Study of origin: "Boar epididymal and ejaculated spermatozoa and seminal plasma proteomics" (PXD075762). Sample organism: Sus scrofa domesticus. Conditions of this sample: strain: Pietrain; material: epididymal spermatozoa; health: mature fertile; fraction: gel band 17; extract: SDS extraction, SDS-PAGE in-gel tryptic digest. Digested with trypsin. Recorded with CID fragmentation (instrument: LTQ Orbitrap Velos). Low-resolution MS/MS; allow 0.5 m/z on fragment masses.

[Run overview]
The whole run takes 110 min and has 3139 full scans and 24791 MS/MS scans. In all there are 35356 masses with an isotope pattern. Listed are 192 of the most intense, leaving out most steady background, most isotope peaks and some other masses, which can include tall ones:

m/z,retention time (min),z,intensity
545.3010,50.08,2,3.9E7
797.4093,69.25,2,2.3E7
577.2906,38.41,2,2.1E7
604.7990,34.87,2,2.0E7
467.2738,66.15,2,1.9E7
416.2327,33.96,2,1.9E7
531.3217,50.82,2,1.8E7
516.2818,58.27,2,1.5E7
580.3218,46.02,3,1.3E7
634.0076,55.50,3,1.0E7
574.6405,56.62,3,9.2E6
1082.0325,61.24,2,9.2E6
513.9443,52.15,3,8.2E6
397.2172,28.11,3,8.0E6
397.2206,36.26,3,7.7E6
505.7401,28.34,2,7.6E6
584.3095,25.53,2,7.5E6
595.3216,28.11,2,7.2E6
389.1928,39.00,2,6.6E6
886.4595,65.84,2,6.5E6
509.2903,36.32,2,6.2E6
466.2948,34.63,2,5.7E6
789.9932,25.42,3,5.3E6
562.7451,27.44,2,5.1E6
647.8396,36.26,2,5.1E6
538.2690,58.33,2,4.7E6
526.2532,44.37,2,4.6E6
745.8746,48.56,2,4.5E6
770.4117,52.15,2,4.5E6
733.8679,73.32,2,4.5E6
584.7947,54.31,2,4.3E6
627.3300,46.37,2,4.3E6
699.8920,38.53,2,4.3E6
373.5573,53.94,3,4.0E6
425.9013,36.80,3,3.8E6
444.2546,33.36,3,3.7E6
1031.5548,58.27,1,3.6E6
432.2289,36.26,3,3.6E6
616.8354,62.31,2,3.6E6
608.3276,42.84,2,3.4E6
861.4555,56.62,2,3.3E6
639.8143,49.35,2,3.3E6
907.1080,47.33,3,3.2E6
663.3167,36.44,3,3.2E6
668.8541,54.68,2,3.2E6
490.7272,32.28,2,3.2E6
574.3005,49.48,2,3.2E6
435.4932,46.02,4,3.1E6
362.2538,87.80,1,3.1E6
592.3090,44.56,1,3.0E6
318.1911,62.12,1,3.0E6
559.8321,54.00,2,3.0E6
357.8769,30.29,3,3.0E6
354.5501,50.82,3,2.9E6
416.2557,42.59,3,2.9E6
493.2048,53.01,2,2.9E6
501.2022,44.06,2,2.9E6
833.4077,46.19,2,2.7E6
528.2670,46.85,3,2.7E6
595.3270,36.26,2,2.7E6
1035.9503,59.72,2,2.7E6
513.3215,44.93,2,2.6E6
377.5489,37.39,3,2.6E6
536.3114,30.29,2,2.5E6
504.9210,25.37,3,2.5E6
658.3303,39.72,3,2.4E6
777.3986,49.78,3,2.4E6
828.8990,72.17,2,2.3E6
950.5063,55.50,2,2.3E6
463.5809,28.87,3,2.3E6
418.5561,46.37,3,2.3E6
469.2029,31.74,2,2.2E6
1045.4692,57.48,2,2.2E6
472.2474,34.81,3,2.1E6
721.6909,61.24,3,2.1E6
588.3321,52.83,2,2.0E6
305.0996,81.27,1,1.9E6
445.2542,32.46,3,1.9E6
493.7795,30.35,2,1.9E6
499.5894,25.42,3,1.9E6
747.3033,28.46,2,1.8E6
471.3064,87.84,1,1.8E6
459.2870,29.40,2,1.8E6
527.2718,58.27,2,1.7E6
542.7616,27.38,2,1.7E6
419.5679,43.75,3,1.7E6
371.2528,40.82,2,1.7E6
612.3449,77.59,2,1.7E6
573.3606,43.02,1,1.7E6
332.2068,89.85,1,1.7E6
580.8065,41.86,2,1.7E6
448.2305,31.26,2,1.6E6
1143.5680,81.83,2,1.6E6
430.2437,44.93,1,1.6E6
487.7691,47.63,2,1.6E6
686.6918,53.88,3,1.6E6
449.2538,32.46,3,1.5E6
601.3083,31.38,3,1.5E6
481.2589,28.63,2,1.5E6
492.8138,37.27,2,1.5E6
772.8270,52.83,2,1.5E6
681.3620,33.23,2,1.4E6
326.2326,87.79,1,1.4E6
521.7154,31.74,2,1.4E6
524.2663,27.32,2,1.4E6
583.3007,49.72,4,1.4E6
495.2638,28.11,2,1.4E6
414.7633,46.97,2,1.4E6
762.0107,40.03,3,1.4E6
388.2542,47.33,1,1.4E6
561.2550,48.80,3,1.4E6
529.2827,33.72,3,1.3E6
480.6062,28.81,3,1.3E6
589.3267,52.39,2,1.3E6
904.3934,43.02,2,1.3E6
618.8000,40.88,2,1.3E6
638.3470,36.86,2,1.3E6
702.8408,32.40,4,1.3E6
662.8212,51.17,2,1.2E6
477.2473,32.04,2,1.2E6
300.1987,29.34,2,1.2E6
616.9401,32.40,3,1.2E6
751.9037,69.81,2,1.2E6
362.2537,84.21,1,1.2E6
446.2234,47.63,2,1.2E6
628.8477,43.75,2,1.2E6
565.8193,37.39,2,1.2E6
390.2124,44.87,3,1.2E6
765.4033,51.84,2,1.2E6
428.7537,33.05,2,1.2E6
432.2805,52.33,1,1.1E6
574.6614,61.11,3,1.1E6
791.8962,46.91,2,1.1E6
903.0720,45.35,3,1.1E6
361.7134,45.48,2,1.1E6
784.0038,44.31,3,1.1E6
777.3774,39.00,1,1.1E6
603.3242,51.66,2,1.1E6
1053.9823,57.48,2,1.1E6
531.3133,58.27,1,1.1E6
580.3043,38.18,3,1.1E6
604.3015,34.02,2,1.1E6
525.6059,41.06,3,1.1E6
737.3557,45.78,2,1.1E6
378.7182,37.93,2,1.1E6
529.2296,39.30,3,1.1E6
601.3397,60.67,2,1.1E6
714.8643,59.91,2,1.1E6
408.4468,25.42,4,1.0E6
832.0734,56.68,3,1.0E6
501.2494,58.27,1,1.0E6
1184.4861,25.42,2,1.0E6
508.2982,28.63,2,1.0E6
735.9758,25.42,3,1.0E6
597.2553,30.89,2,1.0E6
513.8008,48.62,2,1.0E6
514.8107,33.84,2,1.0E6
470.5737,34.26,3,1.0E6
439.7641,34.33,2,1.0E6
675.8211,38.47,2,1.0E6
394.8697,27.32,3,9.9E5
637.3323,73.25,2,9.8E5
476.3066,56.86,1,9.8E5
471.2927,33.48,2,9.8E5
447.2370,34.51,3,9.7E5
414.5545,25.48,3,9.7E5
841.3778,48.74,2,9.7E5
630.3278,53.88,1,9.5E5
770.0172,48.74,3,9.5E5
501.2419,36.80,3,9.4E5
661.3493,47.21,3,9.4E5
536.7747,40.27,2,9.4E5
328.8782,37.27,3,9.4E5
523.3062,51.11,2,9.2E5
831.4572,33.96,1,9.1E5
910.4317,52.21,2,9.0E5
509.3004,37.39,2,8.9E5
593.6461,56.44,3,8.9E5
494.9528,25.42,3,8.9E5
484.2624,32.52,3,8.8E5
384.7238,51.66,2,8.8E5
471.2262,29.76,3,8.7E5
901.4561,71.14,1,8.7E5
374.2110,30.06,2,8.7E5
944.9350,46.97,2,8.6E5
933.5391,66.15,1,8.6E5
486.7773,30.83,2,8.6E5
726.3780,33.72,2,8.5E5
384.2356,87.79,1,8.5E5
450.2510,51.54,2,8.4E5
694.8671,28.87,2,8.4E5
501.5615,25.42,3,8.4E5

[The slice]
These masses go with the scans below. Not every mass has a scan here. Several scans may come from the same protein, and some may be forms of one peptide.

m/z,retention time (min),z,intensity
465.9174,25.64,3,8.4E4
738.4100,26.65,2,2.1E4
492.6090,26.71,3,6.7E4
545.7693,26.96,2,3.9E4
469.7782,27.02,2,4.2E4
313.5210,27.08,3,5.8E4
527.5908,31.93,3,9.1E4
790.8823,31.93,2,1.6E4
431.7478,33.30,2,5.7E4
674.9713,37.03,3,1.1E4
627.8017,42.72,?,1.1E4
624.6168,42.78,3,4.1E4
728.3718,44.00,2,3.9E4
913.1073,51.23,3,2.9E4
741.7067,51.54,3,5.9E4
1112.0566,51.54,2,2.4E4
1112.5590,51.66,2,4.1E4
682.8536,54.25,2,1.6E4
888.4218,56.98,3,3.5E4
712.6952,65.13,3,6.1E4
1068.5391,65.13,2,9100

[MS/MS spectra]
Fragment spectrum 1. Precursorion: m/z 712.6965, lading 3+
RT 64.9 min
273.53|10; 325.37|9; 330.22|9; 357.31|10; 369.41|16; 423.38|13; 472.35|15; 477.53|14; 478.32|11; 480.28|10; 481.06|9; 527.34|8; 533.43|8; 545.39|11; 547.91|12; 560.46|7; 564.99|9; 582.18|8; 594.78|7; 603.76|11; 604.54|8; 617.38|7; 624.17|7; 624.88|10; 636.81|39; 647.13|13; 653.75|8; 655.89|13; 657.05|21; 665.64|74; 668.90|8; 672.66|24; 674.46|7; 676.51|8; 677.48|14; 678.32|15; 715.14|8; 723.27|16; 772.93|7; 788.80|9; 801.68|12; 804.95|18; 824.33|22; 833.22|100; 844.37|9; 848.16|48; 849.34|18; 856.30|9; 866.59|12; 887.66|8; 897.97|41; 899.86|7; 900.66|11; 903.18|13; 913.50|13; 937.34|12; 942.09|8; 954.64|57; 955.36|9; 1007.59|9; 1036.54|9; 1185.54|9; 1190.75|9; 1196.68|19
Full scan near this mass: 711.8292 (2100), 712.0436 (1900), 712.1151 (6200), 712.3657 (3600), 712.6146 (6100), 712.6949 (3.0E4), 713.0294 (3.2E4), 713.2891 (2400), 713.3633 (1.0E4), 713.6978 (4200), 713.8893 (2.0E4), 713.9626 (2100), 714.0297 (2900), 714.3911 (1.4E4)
Likeliest peptide: DLNEGYDPYRISPASLVAR - 0.90
Peak identities: [(357.31, "y7^2 or y10^3"), (472.35, "b4"), (527.34, "y5-H2O"), (545.39, "y5"), (636.81, "y17^3"), (665.64, "y12^2"), (668.90, "b11^2"), (723.27, "y13^2"), (833.22, "y15^2"), (887.66, "b16-H2O^2"), (913.50, "y9"), (954.64, "y17^2")]

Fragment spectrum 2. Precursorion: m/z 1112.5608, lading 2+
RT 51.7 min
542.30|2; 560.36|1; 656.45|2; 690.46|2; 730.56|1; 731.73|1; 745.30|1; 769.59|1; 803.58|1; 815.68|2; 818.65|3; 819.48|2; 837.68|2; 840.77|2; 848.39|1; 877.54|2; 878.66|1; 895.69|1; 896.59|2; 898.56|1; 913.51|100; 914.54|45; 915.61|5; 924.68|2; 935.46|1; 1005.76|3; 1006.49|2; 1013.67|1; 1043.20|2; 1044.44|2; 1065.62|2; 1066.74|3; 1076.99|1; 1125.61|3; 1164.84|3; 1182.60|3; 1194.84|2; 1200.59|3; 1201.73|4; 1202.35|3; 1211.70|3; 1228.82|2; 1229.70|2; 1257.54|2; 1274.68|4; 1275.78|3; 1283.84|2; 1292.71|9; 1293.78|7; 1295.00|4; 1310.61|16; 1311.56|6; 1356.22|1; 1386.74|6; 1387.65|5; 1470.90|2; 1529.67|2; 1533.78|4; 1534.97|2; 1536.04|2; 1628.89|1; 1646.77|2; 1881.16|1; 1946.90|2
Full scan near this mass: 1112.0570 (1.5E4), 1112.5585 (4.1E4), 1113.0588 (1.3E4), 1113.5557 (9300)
Likeliest peptide: YLQATLM[Oxidation]GETSVPQQTNLGR isolated at M+1 - 0.90
Peak identities: [(542.30, "y5-H2O"), (690.46, "b6"), (877.54, "b8-NH3"), (878.66, "b8-NH3 iso1"), (896.59, "y8-NH3"), (913.51, "y8"), (914.54, "y8 iso1"), (1006.49, "b9-NH3"), (1182.60, "y11-H2O"), (1200.59, "y11"), (1211.70, "b11"), (1292.71, "b12-H2O"), (1310.61, "b12"), (1311.56, "b12 iso1"), (1386.74, "y13"), (1387.65, "y13 iso1"), (1533.78, "y14"), (1534.97, "y14 iso1")]

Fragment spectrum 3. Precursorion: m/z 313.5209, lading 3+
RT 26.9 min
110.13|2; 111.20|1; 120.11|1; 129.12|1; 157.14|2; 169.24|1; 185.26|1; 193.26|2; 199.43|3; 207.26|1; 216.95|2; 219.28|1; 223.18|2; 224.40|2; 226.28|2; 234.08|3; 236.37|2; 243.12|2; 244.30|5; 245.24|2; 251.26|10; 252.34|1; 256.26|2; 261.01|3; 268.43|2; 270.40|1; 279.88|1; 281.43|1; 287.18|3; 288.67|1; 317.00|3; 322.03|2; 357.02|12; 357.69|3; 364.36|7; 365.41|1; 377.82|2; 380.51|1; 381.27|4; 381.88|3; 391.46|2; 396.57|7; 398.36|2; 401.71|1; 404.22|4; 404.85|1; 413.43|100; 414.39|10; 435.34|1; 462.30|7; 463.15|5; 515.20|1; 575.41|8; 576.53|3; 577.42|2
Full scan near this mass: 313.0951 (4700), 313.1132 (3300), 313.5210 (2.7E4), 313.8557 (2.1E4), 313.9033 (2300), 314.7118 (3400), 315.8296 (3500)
Likeliest peptide: LLHLAM[Oxidation]PK - 0.99
Peak identities: [(244.30, "y2"), (357.02, "y6^2"), (364.36, "b3"), (365.41, "b3 iso1"), (413.43, "y7^2"), (462.30, "y4"), (575.41, "y5"), (576.53, "y5 iso1")]

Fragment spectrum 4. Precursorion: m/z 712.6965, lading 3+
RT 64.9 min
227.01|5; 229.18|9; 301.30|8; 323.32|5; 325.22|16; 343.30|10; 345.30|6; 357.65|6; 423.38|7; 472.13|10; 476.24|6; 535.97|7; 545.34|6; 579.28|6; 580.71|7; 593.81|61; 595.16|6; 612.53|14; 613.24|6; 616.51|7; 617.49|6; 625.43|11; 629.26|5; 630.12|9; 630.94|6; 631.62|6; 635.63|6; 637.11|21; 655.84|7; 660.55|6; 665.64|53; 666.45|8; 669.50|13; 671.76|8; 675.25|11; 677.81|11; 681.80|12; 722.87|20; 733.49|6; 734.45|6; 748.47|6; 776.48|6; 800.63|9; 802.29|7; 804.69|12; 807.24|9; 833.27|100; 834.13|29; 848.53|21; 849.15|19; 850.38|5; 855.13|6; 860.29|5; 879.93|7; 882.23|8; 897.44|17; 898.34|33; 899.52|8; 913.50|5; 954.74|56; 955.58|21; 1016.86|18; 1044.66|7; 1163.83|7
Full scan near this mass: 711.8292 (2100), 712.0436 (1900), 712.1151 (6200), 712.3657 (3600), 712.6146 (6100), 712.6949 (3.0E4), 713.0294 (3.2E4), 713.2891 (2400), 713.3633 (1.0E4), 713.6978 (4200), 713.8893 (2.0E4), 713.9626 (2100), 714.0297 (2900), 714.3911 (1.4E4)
The same precursor as scan 1 and at about the same time. Recurring here: scan 1's b4, y5, y9, y12^2, y13^2, y15^2, y17^2 and y17^3.
Likeliest peptide: DLNEGYDPYRISPASLVAR - 0.99
Peak identities: [(229.18, "b2"), (325.22, "b3-H2O"), (343.30, "b3"), (345.30, "y3"), (472.13, "b4"), (545.34, "y5"), (612.53, "b10^2"), (616.51, "y6"), (637.11, "y17^3"), (665.64, "y12^2"), (675.25, "b6-NH3"), (722.87, "y13^2"), (800.63, "y8"), (804.69, "y14^2"), (807.24, "b7"), (833.27, "y15^2"), (897.44, "y16^2"), (913.50, "y9"), (954.74, "y17^2")]

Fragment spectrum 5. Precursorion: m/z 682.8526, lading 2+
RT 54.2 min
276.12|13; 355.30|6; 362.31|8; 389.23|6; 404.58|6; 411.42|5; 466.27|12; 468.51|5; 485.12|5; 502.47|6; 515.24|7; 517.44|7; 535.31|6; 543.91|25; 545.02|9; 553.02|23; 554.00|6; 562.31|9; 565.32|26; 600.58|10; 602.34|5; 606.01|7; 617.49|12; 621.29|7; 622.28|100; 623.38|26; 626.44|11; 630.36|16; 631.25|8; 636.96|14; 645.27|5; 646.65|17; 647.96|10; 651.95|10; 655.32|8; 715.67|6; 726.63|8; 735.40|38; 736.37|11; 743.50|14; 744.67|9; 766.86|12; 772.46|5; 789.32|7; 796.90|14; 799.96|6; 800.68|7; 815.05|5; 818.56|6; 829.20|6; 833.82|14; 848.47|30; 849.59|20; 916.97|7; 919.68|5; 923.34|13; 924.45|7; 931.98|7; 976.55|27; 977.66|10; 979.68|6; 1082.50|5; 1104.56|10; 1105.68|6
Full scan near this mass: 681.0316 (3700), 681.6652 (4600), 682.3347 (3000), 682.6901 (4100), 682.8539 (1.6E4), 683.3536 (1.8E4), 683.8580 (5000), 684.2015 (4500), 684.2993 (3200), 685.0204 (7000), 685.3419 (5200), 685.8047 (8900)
Likeliest peptide: LFQGALLGC[Carbamidomethyl]ETR - 0.99
Peak identities: [(276.12, "y2"), (389.23, "b3"), (517.44, "b5"), (553.02, "y10^2"), (565.32, "y4"), (617.49, "y11-H2O^2"), (622.28, "y5"), (623.38, "y5 iso1"), (626.44, "y11^2"), (630.36, "b6"), (631.25, "b6 iso1"), (735.40, "y6"), (736.37, "y6 iso1"), (743.50, "b7"), (744.67, "b7 iso1"), (772.46, "a8"), (848.47, "y7"), (849.59, "y7 iso1"), (976.55, "y9"), (977.66, "y9 iso1"), (1104.56, "y10"), (1105.68, "y10 iso1")]

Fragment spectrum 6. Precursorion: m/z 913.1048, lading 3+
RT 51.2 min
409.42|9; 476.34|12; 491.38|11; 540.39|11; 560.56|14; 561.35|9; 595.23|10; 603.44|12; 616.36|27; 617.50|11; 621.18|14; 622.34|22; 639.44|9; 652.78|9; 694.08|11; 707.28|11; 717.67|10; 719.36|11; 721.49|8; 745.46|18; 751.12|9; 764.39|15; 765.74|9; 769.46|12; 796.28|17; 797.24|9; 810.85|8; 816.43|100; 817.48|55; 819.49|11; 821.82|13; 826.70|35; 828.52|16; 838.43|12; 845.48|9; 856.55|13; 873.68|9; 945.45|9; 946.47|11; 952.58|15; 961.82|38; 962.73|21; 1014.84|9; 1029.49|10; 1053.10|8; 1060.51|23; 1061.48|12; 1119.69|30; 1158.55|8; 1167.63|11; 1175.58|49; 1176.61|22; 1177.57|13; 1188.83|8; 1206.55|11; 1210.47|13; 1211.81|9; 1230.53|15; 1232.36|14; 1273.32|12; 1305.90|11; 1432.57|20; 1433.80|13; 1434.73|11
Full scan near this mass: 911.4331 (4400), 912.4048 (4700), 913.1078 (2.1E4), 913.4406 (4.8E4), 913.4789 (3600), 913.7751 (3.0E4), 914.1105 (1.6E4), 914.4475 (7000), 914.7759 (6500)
Likeliest peptide: LGQHVVGM[Oxidation]APLSVGSLDDEPGGEAETR - 0.90
Peak identities: [(476.34, "y4"), (560.56, "b11^2"), (616.36, "b6-H2O"), (617.50, "b6-H2O iso1"), (719.36, "y7"), (816.43, "y8"), (817.48, "y8 iso1"), (838.43, "b8"), (945.45, "y9"), (952.58, "b19-H2O^2"), (961.82, "b19^2"), (1060.51, "y10"), (1061.48, "y10 iso1"), (1119.69, "b11"), (1175.58, "y11"), (1176.61, "y11 iso1"), (1273.32, "b26-H2O^2")]

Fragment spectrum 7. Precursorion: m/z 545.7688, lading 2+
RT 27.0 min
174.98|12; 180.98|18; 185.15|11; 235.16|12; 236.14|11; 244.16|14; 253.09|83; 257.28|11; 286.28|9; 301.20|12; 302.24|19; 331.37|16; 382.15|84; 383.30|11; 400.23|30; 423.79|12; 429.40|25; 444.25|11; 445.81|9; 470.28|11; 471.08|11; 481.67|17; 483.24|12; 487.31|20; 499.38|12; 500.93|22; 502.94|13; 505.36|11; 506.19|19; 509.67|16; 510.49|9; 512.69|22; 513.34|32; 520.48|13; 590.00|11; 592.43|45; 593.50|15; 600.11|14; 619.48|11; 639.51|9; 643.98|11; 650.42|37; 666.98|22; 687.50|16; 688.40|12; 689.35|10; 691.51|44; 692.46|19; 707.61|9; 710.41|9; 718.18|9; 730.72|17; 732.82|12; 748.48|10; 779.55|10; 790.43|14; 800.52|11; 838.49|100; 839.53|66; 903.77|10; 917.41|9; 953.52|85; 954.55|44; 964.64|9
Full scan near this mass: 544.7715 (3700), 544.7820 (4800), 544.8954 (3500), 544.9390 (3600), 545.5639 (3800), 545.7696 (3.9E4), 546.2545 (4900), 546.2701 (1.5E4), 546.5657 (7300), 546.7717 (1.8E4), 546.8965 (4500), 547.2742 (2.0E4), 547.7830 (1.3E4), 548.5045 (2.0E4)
Likeliest peptide: HDFVYGAGPK - 0.99
Peak identities: [(235.16, "b2-H2O"), (244.16, "y2"), (253.09, "b2"), (301.20, "y3"), (382.15, "b3-H2O"), (383.30, "b3-H2O iso1"), (400.23, "b3"), (429.40, "y5"), (499.38, "b4"), (592.43, "y6"), (593.50, "y6 iso1"), (691.51, "y7"), (692.46, "y7 iso1"), (790.43, "b7"), (838.49, "y8"), (839.53, "y8 iso1"), (953.52, "y9"), (954.55, "y9 iso1")]

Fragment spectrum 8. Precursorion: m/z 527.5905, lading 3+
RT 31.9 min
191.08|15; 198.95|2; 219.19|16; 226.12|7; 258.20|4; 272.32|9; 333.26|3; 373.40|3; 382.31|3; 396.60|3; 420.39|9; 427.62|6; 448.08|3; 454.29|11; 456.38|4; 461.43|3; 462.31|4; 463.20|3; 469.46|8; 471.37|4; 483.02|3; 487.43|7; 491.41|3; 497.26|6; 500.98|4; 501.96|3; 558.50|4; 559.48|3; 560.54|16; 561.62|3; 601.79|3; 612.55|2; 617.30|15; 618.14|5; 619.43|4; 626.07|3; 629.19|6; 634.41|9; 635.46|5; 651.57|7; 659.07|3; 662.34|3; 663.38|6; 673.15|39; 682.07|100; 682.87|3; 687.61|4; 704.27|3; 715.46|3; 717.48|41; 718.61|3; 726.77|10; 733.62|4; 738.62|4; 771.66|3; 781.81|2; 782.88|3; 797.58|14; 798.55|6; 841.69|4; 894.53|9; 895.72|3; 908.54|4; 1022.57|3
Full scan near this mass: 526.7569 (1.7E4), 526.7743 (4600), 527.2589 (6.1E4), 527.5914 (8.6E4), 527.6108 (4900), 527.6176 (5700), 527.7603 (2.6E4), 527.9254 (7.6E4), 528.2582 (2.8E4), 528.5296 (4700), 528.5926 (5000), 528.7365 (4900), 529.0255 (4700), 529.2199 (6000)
Likeliest peptide: FAENPKAGDEFVEK - 0.99
Peak identities: [(191.08, "a2"), (219.19, "b2"), (258.20, "y2-H2O"), (462.31, "b4"), (560.54, "y10^2"), (617.30, "y11^2"), (634.41, "y5-NH3"), (635.46, "y5-NH3 iso1"), (673.15, "y12-H2O^2"), (682.07, "y12^2"), (717.48, "y13^2"), (797.58, "b8-H2O"), (798.55, "b8-H2O iso1"), (894.53, "y8"), (895.72, "y8 iso1"), (1022.57, "y9")]

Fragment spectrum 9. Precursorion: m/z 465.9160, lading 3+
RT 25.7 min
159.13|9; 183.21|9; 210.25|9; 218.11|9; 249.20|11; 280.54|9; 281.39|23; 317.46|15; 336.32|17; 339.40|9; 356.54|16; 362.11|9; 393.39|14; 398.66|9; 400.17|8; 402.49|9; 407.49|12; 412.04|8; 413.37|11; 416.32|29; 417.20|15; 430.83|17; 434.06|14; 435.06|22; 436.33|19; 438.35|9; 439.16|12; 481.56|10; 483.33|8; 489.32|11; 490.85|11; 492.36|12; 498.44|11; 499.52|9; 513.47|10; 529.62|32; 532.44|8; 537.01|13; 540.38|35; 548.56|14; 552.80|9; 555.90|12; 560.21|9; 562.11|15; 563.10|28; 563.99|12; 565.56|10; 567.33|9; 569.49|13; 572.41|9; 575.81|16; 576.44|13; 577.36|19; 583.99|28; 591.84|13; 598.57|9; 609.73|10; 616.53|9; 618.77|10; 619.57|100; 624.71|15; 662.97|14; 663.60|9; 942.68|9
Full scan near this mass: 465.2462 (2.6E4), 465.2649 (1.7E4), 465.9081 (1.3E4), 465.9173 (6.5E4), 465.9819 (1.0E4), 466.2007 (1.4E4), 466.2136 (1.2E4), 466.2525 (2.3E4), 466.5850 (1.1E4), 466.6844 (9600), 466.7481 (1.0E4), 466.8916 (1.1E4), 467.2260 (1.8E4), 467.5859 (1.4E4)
Likeliest peptide: ASSAHFEHIVVAK - 0.99
Peak identities: [(317.46, "y3 or b4"), (398.66, "y7^2"), (416.32, "y4"), (490.85, "b9^2"), (529.62, "y5"), (540.38, "b10^2 or y9^2"), (619.57, "y11^2"), (662.97, "y12^2"), (942.68, "y8")]

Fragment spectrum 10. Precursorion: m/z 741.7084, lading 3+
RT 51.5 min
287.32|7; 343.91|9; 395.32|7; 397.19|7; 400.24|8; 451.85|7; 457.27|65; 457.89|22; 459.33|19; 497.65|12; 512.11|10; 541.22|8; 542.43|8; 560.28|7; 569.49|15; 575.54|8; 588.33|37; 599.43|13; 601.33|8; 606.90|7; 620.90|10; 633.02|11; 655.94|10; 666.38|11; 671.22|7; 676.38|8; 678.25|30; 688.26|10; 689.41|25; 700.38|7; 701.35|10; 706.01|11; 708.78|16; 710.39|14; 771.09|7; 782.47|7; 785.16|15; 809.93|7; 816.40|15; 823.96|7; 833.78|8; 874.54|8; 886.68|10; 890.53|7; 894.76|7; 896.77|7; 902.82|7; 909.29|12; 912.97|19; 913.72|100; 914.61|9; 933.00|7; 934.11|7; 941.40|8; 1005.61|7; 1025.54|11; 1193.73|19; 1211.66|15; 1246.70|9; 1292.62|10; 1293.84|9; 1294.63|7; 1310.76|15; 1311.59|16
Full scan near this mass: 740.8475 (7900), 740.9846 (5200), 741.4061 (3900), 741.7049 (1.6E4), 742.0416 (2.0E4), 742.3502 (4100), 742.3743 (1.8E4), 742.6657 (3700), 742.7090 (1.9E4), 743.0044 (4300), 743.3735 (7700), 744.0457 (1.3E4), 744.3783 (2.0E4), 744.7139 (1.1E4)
Likeliest peptide: YLQATLM[Oxidation]GETSVPQQTNLGR - 0.90
Peak identities: [(457.27, "y8^2"), (459.33, "y4"), (655.94, "b12^2"), (816.40, "y7"), (874.54, "y16^2"), (913.72, "y8"), (914.61, "y8 iso1"), (1005.61, "b9-H2O"), (1211.66, "b11"), (1310.76, "b12")]

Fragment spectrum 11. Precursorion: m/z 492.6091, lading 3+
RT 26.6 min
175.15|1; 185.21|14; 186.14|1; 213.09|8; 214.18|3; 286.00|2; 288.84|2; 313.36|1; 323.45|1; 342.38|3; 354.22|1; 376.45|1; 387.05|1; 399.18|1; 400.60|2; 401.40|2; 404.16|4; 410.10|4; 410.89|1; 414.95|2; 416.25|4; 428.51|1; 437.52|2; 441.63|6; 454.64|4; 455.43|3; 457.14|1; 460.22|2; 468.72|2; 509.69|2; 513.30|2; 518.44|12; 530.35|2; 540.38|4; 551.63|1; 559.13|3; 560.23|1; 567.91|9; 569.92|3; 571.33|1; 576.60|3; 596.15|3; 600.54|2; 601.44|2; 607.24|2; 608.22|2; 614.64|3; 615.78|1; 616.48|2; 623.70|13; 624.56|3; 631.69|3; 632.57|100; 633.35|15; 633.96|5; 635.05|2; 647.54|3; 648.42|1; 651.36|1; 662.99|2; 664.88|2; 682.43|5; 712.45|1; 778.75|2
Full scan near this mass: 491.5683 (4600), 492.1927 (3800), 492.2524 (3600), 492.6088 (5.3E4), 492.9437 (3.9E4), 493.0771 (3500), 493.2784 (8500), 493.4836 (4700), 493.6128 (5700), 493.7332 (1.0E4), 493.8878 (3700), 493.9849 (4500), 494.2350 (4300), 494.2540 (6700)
Likeliest peptide: LVEVVKTPM[Oxidation]TSQK - 0.95
Peak identities: [(185.21, "a2"), (342.38, "b3"), (518.44, "y9^2"), (540.38, "b5"), (567.91, "y10^2"), (623.70, "y11-H2O^2"), (632.57, "y11^2")]

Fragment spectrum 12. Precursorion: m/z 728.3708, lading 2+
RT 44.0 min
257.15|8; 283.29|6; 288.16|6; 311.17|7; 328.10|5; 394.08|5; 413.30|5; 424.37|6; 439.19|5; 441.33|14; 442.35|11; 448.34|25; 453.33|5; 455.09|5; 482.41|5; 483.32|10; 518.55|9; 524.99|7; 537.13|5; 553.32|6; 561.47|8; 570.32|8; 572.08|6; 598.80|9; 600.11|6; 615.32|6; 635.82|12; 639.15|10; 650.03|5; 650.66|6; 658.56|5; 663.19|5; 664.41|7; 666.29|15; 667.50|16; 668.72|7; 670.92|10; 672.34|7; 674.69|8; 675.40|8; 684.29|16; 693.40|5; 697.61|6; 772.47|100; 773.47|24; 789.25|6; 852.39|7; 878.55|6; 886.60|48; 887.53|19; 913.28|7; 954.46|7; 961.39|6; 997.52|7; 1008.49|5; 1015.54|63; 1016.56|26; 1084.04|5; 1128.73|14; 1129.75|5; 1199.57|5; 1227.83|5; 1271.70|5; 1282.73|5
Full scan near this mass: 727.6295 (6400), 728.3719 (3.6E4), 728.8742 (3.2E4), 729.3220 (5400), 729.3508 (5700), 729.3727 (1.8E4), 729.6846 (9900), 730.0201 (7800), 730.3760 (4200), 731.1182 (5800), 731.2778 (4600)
Likeliest peptide: GQAAIENPNLC[Carbamidomethyl]LR - 0.99
Peak identities: [(257.15, "b3"), (288.16, "y2"), (311.17, "b4-NH3"), (328.10, "b4"), (413.30, "a5"), (424.37, "b5-NH3"), (441.33, "b5"), (448.34, "y3"), (553.32, "b6-NH3"), (561.47, "y4"), (570.32, "b6"), (635.82, "y11^2"), (666.29, "b7-H2O"), (667.50, "b7-NH3"), (675.40, "y5"), (684.29, "b7"), (772.47, "y6"), (773.47, "y6 iso1"), (886.60, "y7"), (887.53, "y7 iso1"), (997.52, "y8-H2O"), (1008.49, "b10"), (1015.54, "y8"), (1016.56, "y8 iso1"), (1128.73, "y9"), (1129.75, "y9 iso1")]

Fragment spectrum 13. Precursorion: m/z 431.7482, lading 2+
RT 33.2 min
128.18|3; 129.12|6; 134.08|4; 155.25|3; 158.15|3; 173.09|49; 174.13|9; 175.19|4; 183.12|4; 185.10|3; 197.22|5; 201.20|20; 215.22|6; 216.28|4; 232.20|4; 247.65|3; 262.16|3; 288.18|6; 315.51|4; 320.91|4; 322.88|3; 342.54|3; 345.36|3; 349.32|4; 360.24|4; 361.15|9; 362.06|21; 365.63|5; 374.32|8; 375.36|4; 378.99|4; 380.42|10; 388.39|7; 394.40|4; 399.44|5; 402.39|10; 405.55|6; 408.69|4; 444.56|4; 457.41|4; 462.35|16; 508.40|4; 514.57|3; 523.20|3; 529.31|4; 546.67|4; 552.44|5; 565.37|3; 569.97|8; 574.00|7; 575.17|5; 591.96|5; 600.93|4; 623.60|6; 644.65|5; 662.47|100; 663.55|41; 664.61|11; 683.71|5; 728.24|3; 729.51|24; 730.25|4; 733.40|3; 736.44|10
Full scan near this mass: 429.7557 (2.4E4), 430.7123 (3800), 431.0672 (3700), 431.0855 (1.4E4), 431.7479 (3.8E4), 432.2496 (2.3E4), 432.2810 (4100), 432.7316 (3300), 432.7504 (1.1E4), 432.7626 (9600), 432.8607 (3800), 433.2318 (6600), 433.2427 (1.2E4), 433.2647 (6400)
Likeliest peptide: TVSLLSKD - 0.99
Peak identities: [(134.08, "y1"), (173.09, "a2"), (183.12, "b2-H2O"), (201.20, "b2"), (262.16, "y2"), (288.18, "b3"), (349.32, "y3"), (462.35, "y4"), (662.47, "y6"), (663.55, "y6 iso1"), (729.51, "b7")]

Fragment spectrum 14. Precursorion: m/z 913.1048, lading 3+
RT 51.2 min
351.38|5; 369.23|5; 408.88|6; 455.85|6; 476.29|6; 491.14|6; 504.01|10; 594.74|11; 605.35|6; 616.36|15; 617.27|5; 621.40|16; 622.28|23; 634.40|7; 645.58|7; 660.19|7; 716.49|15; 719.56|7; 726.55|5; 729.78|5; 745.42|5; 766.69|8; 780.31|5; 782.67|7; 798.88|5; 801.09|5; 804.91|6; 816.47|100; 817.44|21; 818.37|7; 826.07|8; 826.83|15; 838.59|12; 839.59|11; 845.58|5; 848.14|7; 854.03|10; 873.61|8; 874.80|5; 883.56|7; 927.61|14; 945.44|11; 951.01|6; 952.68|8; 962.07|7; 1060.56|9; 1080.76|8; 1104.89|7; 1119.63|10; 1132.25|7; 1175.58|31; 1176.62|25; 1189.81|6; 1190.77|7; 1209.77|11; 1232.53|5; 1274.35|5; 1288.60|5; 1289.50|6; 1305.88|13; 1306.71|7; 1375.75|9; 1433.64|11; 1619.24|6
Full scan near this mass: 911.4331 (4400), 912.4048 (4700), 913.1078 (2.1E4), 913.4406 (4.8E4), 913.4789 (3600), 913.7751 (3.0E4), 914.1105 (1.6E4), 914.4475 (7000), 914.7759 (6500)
The same precursor as scan 6 and at about the same time. Shared peaks include scan 6's b8, b11, y4, y7, y8, y9, y10 and y11.
Likeliest peptide: LGQHVVGM[Oxidation]APLSVGSLDDEPGGEAETR - 0.99
Peak identities: [(408.88, "y8^2"), (476.29, "y4"), (504.01, "b10^2"), (605.35, "y5"), (616.36, "b6-H2O"), (617.27, "b6-H2O iso1"), (634.40, "b6"), (716.49, "b15-H2O^2"), (719.56, "y7"), (766.69, "y15^2"), (801.09, "y16-H2O^2"), (816.47, "y8"), (817.44, "y8 iso1"), (838.59, "b8"), (927.61, "y9-H2O"), (945.44, "y9"), (952.68, "b19-H2O^2"), (1060.56, "y10"), (1119.63, "b11"), (1175.58, "y11"), (1176.62, "y11 iso1"), (1189.81, "b12-NH3"), (1288.60, "y12"), (1305.88, "b13"), (1306.71, "b13 iso1"), (1375.75, "y13")]

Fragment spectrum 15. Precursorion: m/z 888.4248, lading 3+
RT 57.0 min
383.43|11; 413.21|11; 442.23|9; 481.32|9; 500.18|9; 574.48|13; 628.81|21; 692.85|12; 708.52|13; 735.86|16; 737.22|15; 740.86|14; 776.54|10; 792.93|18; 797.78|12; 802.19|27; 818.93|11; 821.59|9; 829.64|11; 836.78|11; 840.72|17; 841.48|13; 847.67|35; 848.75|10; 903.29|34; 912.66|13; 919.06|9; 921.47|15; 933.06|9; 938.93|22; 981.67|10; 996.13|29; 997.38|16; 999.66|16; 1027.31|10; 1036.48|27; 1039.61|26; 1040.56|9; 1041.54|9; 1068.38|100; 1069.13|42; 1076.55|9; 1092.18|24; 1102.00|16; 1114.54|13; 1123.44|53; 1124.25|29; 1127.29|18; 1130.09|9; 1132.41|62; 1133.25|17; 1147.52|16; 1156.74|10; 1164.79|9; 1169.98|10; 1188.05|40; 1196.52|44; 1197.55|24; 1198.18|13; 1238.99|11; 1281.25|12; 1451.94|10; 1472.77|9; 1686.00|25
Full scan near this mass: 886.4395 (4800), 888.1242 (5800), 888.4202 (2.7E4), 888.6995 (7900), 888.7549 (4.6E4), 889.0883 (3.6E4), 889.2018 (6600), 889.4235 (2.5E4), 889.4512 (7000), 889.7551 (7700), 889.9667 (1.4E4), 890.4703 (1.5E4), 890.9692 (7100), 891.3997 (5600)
Likeliest peptide: TGIEQGSDAGYLSESQKFGELAM[Oxidation]TK - 0.99
Peak identities: [(692.85, "y12^2"), (708.52, "y6"), (792.93, "y14^2"), (903.29, "y16^2"), (912.66, "y8"), (938.93, "y17^2"), (996.13, "y18^2"), (1039.61, "y19^2"), (1068.38, "y20^2"), (1132.41, "y21^2"), (1196.52, "y22^2")]

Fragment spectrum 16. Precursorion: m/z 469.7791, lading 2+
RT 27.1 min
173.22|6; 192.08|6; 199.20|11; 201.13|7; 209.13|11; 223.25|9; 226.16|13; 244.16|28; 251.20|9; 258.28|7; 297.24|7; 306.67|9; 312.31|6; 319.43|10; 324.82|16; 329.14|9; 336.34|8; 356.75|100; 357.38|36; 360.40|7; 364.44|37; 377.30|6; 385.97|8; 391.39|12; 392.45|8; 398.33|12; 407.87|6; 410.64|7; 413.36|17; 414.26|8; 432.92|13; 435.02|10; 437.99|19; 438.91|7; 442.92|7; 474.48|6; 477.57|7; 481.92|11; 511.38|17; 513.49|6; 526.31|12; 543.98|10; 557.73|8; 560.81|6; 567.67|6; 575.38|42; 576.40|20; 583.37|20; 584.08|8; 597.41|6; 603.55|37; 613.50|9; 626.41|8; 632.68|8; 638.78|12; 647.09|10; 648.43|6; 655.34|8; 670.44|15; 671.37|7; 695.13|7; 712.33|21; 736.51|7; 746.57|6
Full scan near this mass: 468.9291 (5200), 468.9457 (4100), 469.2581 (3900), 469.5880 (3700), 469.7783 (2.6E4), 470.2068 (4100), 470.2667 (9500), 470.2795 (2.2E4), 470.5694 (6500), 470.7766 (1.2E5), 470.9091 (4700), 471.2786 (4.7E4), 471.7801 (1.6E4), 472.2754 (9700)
The same neutral mass as scan 3, in a different charge state and at about the same time. The peaks in common include scan 3's b3, y2, y5, y6^2 and y7^2.
Likeliest peptide: LLHLAM[Oxidation]PK - 0.99
Peak identities: [(199.20, "a2"), (209.13, "b2-H2O"), (226.16, "y2-H2O"), (244.16, "y2"), (336.34, "a3"), (356.75, "y6^2"), (364.44, "b3"), (391.39, "y3"), (413.36, "y7^2"), (575.38, "y5"), (576.40, "y5 iso1"), (712.33, "y6")]

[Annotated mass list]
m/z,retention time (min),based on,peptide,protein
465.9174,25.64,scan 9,ASSAHFEHIVVAK,ECHS1
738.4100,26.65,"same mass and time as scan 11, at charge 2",LVEVVKTPM[Oxidation]TSQK,HADH
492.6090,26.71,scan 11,LVEVVKTPM[Oxidation]TSQK,HADH
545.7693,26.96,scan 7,HDFVYGAGPK,CRISP2
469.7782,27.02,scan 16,LLHLAM[Oxidation]PK,SPMAP2
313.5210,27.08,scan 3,LLHLAM[Oxidation]PK,SPMAP2
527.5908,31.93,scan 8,FAENPKAGDEFVEK,HADH
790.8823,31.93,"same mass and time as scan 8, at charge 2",FAENPKAGDEFVEK,HADH
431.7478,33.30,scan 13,TVSLLSKD,TMEM190
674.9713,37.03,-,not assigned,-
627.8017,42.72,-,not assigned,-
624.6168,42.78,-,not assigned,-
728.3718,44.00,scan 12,GQAAIENPNLC[Carbamidomethyl]LR,TMEM190
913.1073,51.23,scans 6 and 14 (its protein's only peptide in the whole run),LGQHVVGM[Oxidation]APLSVGSLDDEPGGEAETR,TSFM (rests on one peptide)
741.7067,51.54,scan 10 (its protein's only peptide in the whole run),YLQATLM[Oxidation]GETSVPQQTNLGR,TMCO2 (rests on one peptide)
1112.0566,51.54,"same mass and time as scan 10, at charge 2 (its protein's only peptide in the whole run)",YLQATLM[Oxidation]GETSVPQQTNLGR,TMCO2 (rests on one peptide)
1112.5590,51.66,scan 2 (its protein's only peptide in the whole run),YLQATLM[Oxidation]GETSVPQQTNLGR isolated at M+1,TMCO2 (rests on one peptide)
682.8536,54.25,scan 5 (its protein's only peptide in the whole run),LFQGALLGC[Carbamidomethyl]ETR,Schlafen like 1 (A0A4X1W6J4) (rests on one peptide)
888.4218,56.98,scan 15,TGIEQGSDAGYLSESQKFGELAM[Oxidation]TK,HADHA
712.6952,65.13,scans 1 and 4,DLNEGYDPYRISPASLVAR,SPMAP2
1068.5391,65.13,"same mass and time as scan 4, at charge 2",DLNEGYDPYRISPASLVAR,SPMAP2

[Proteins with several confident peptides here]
- Scans 1, 3, 4 and 16: 2 peptides of Testicular haploid expressed gene protein (SPMAP2, A0A4X1VVR5). These scans cover residues 298-305 and 345-363 of its 431 residues.
- Scans 8 and 11: 2 peptides of Hydroxyacyl-coenzyme A dehydrogenase, mitochondrial (HADH, P00348). These scans cover residues 82-95 and 180-192 of its 314 residues.
- Scans 12 and 13: 2 peptides of Transmembrane protein 190 (TMEM190, A0A8D1UJD2). These scans cover residues 45-57 and 125-132 of its 181 residues.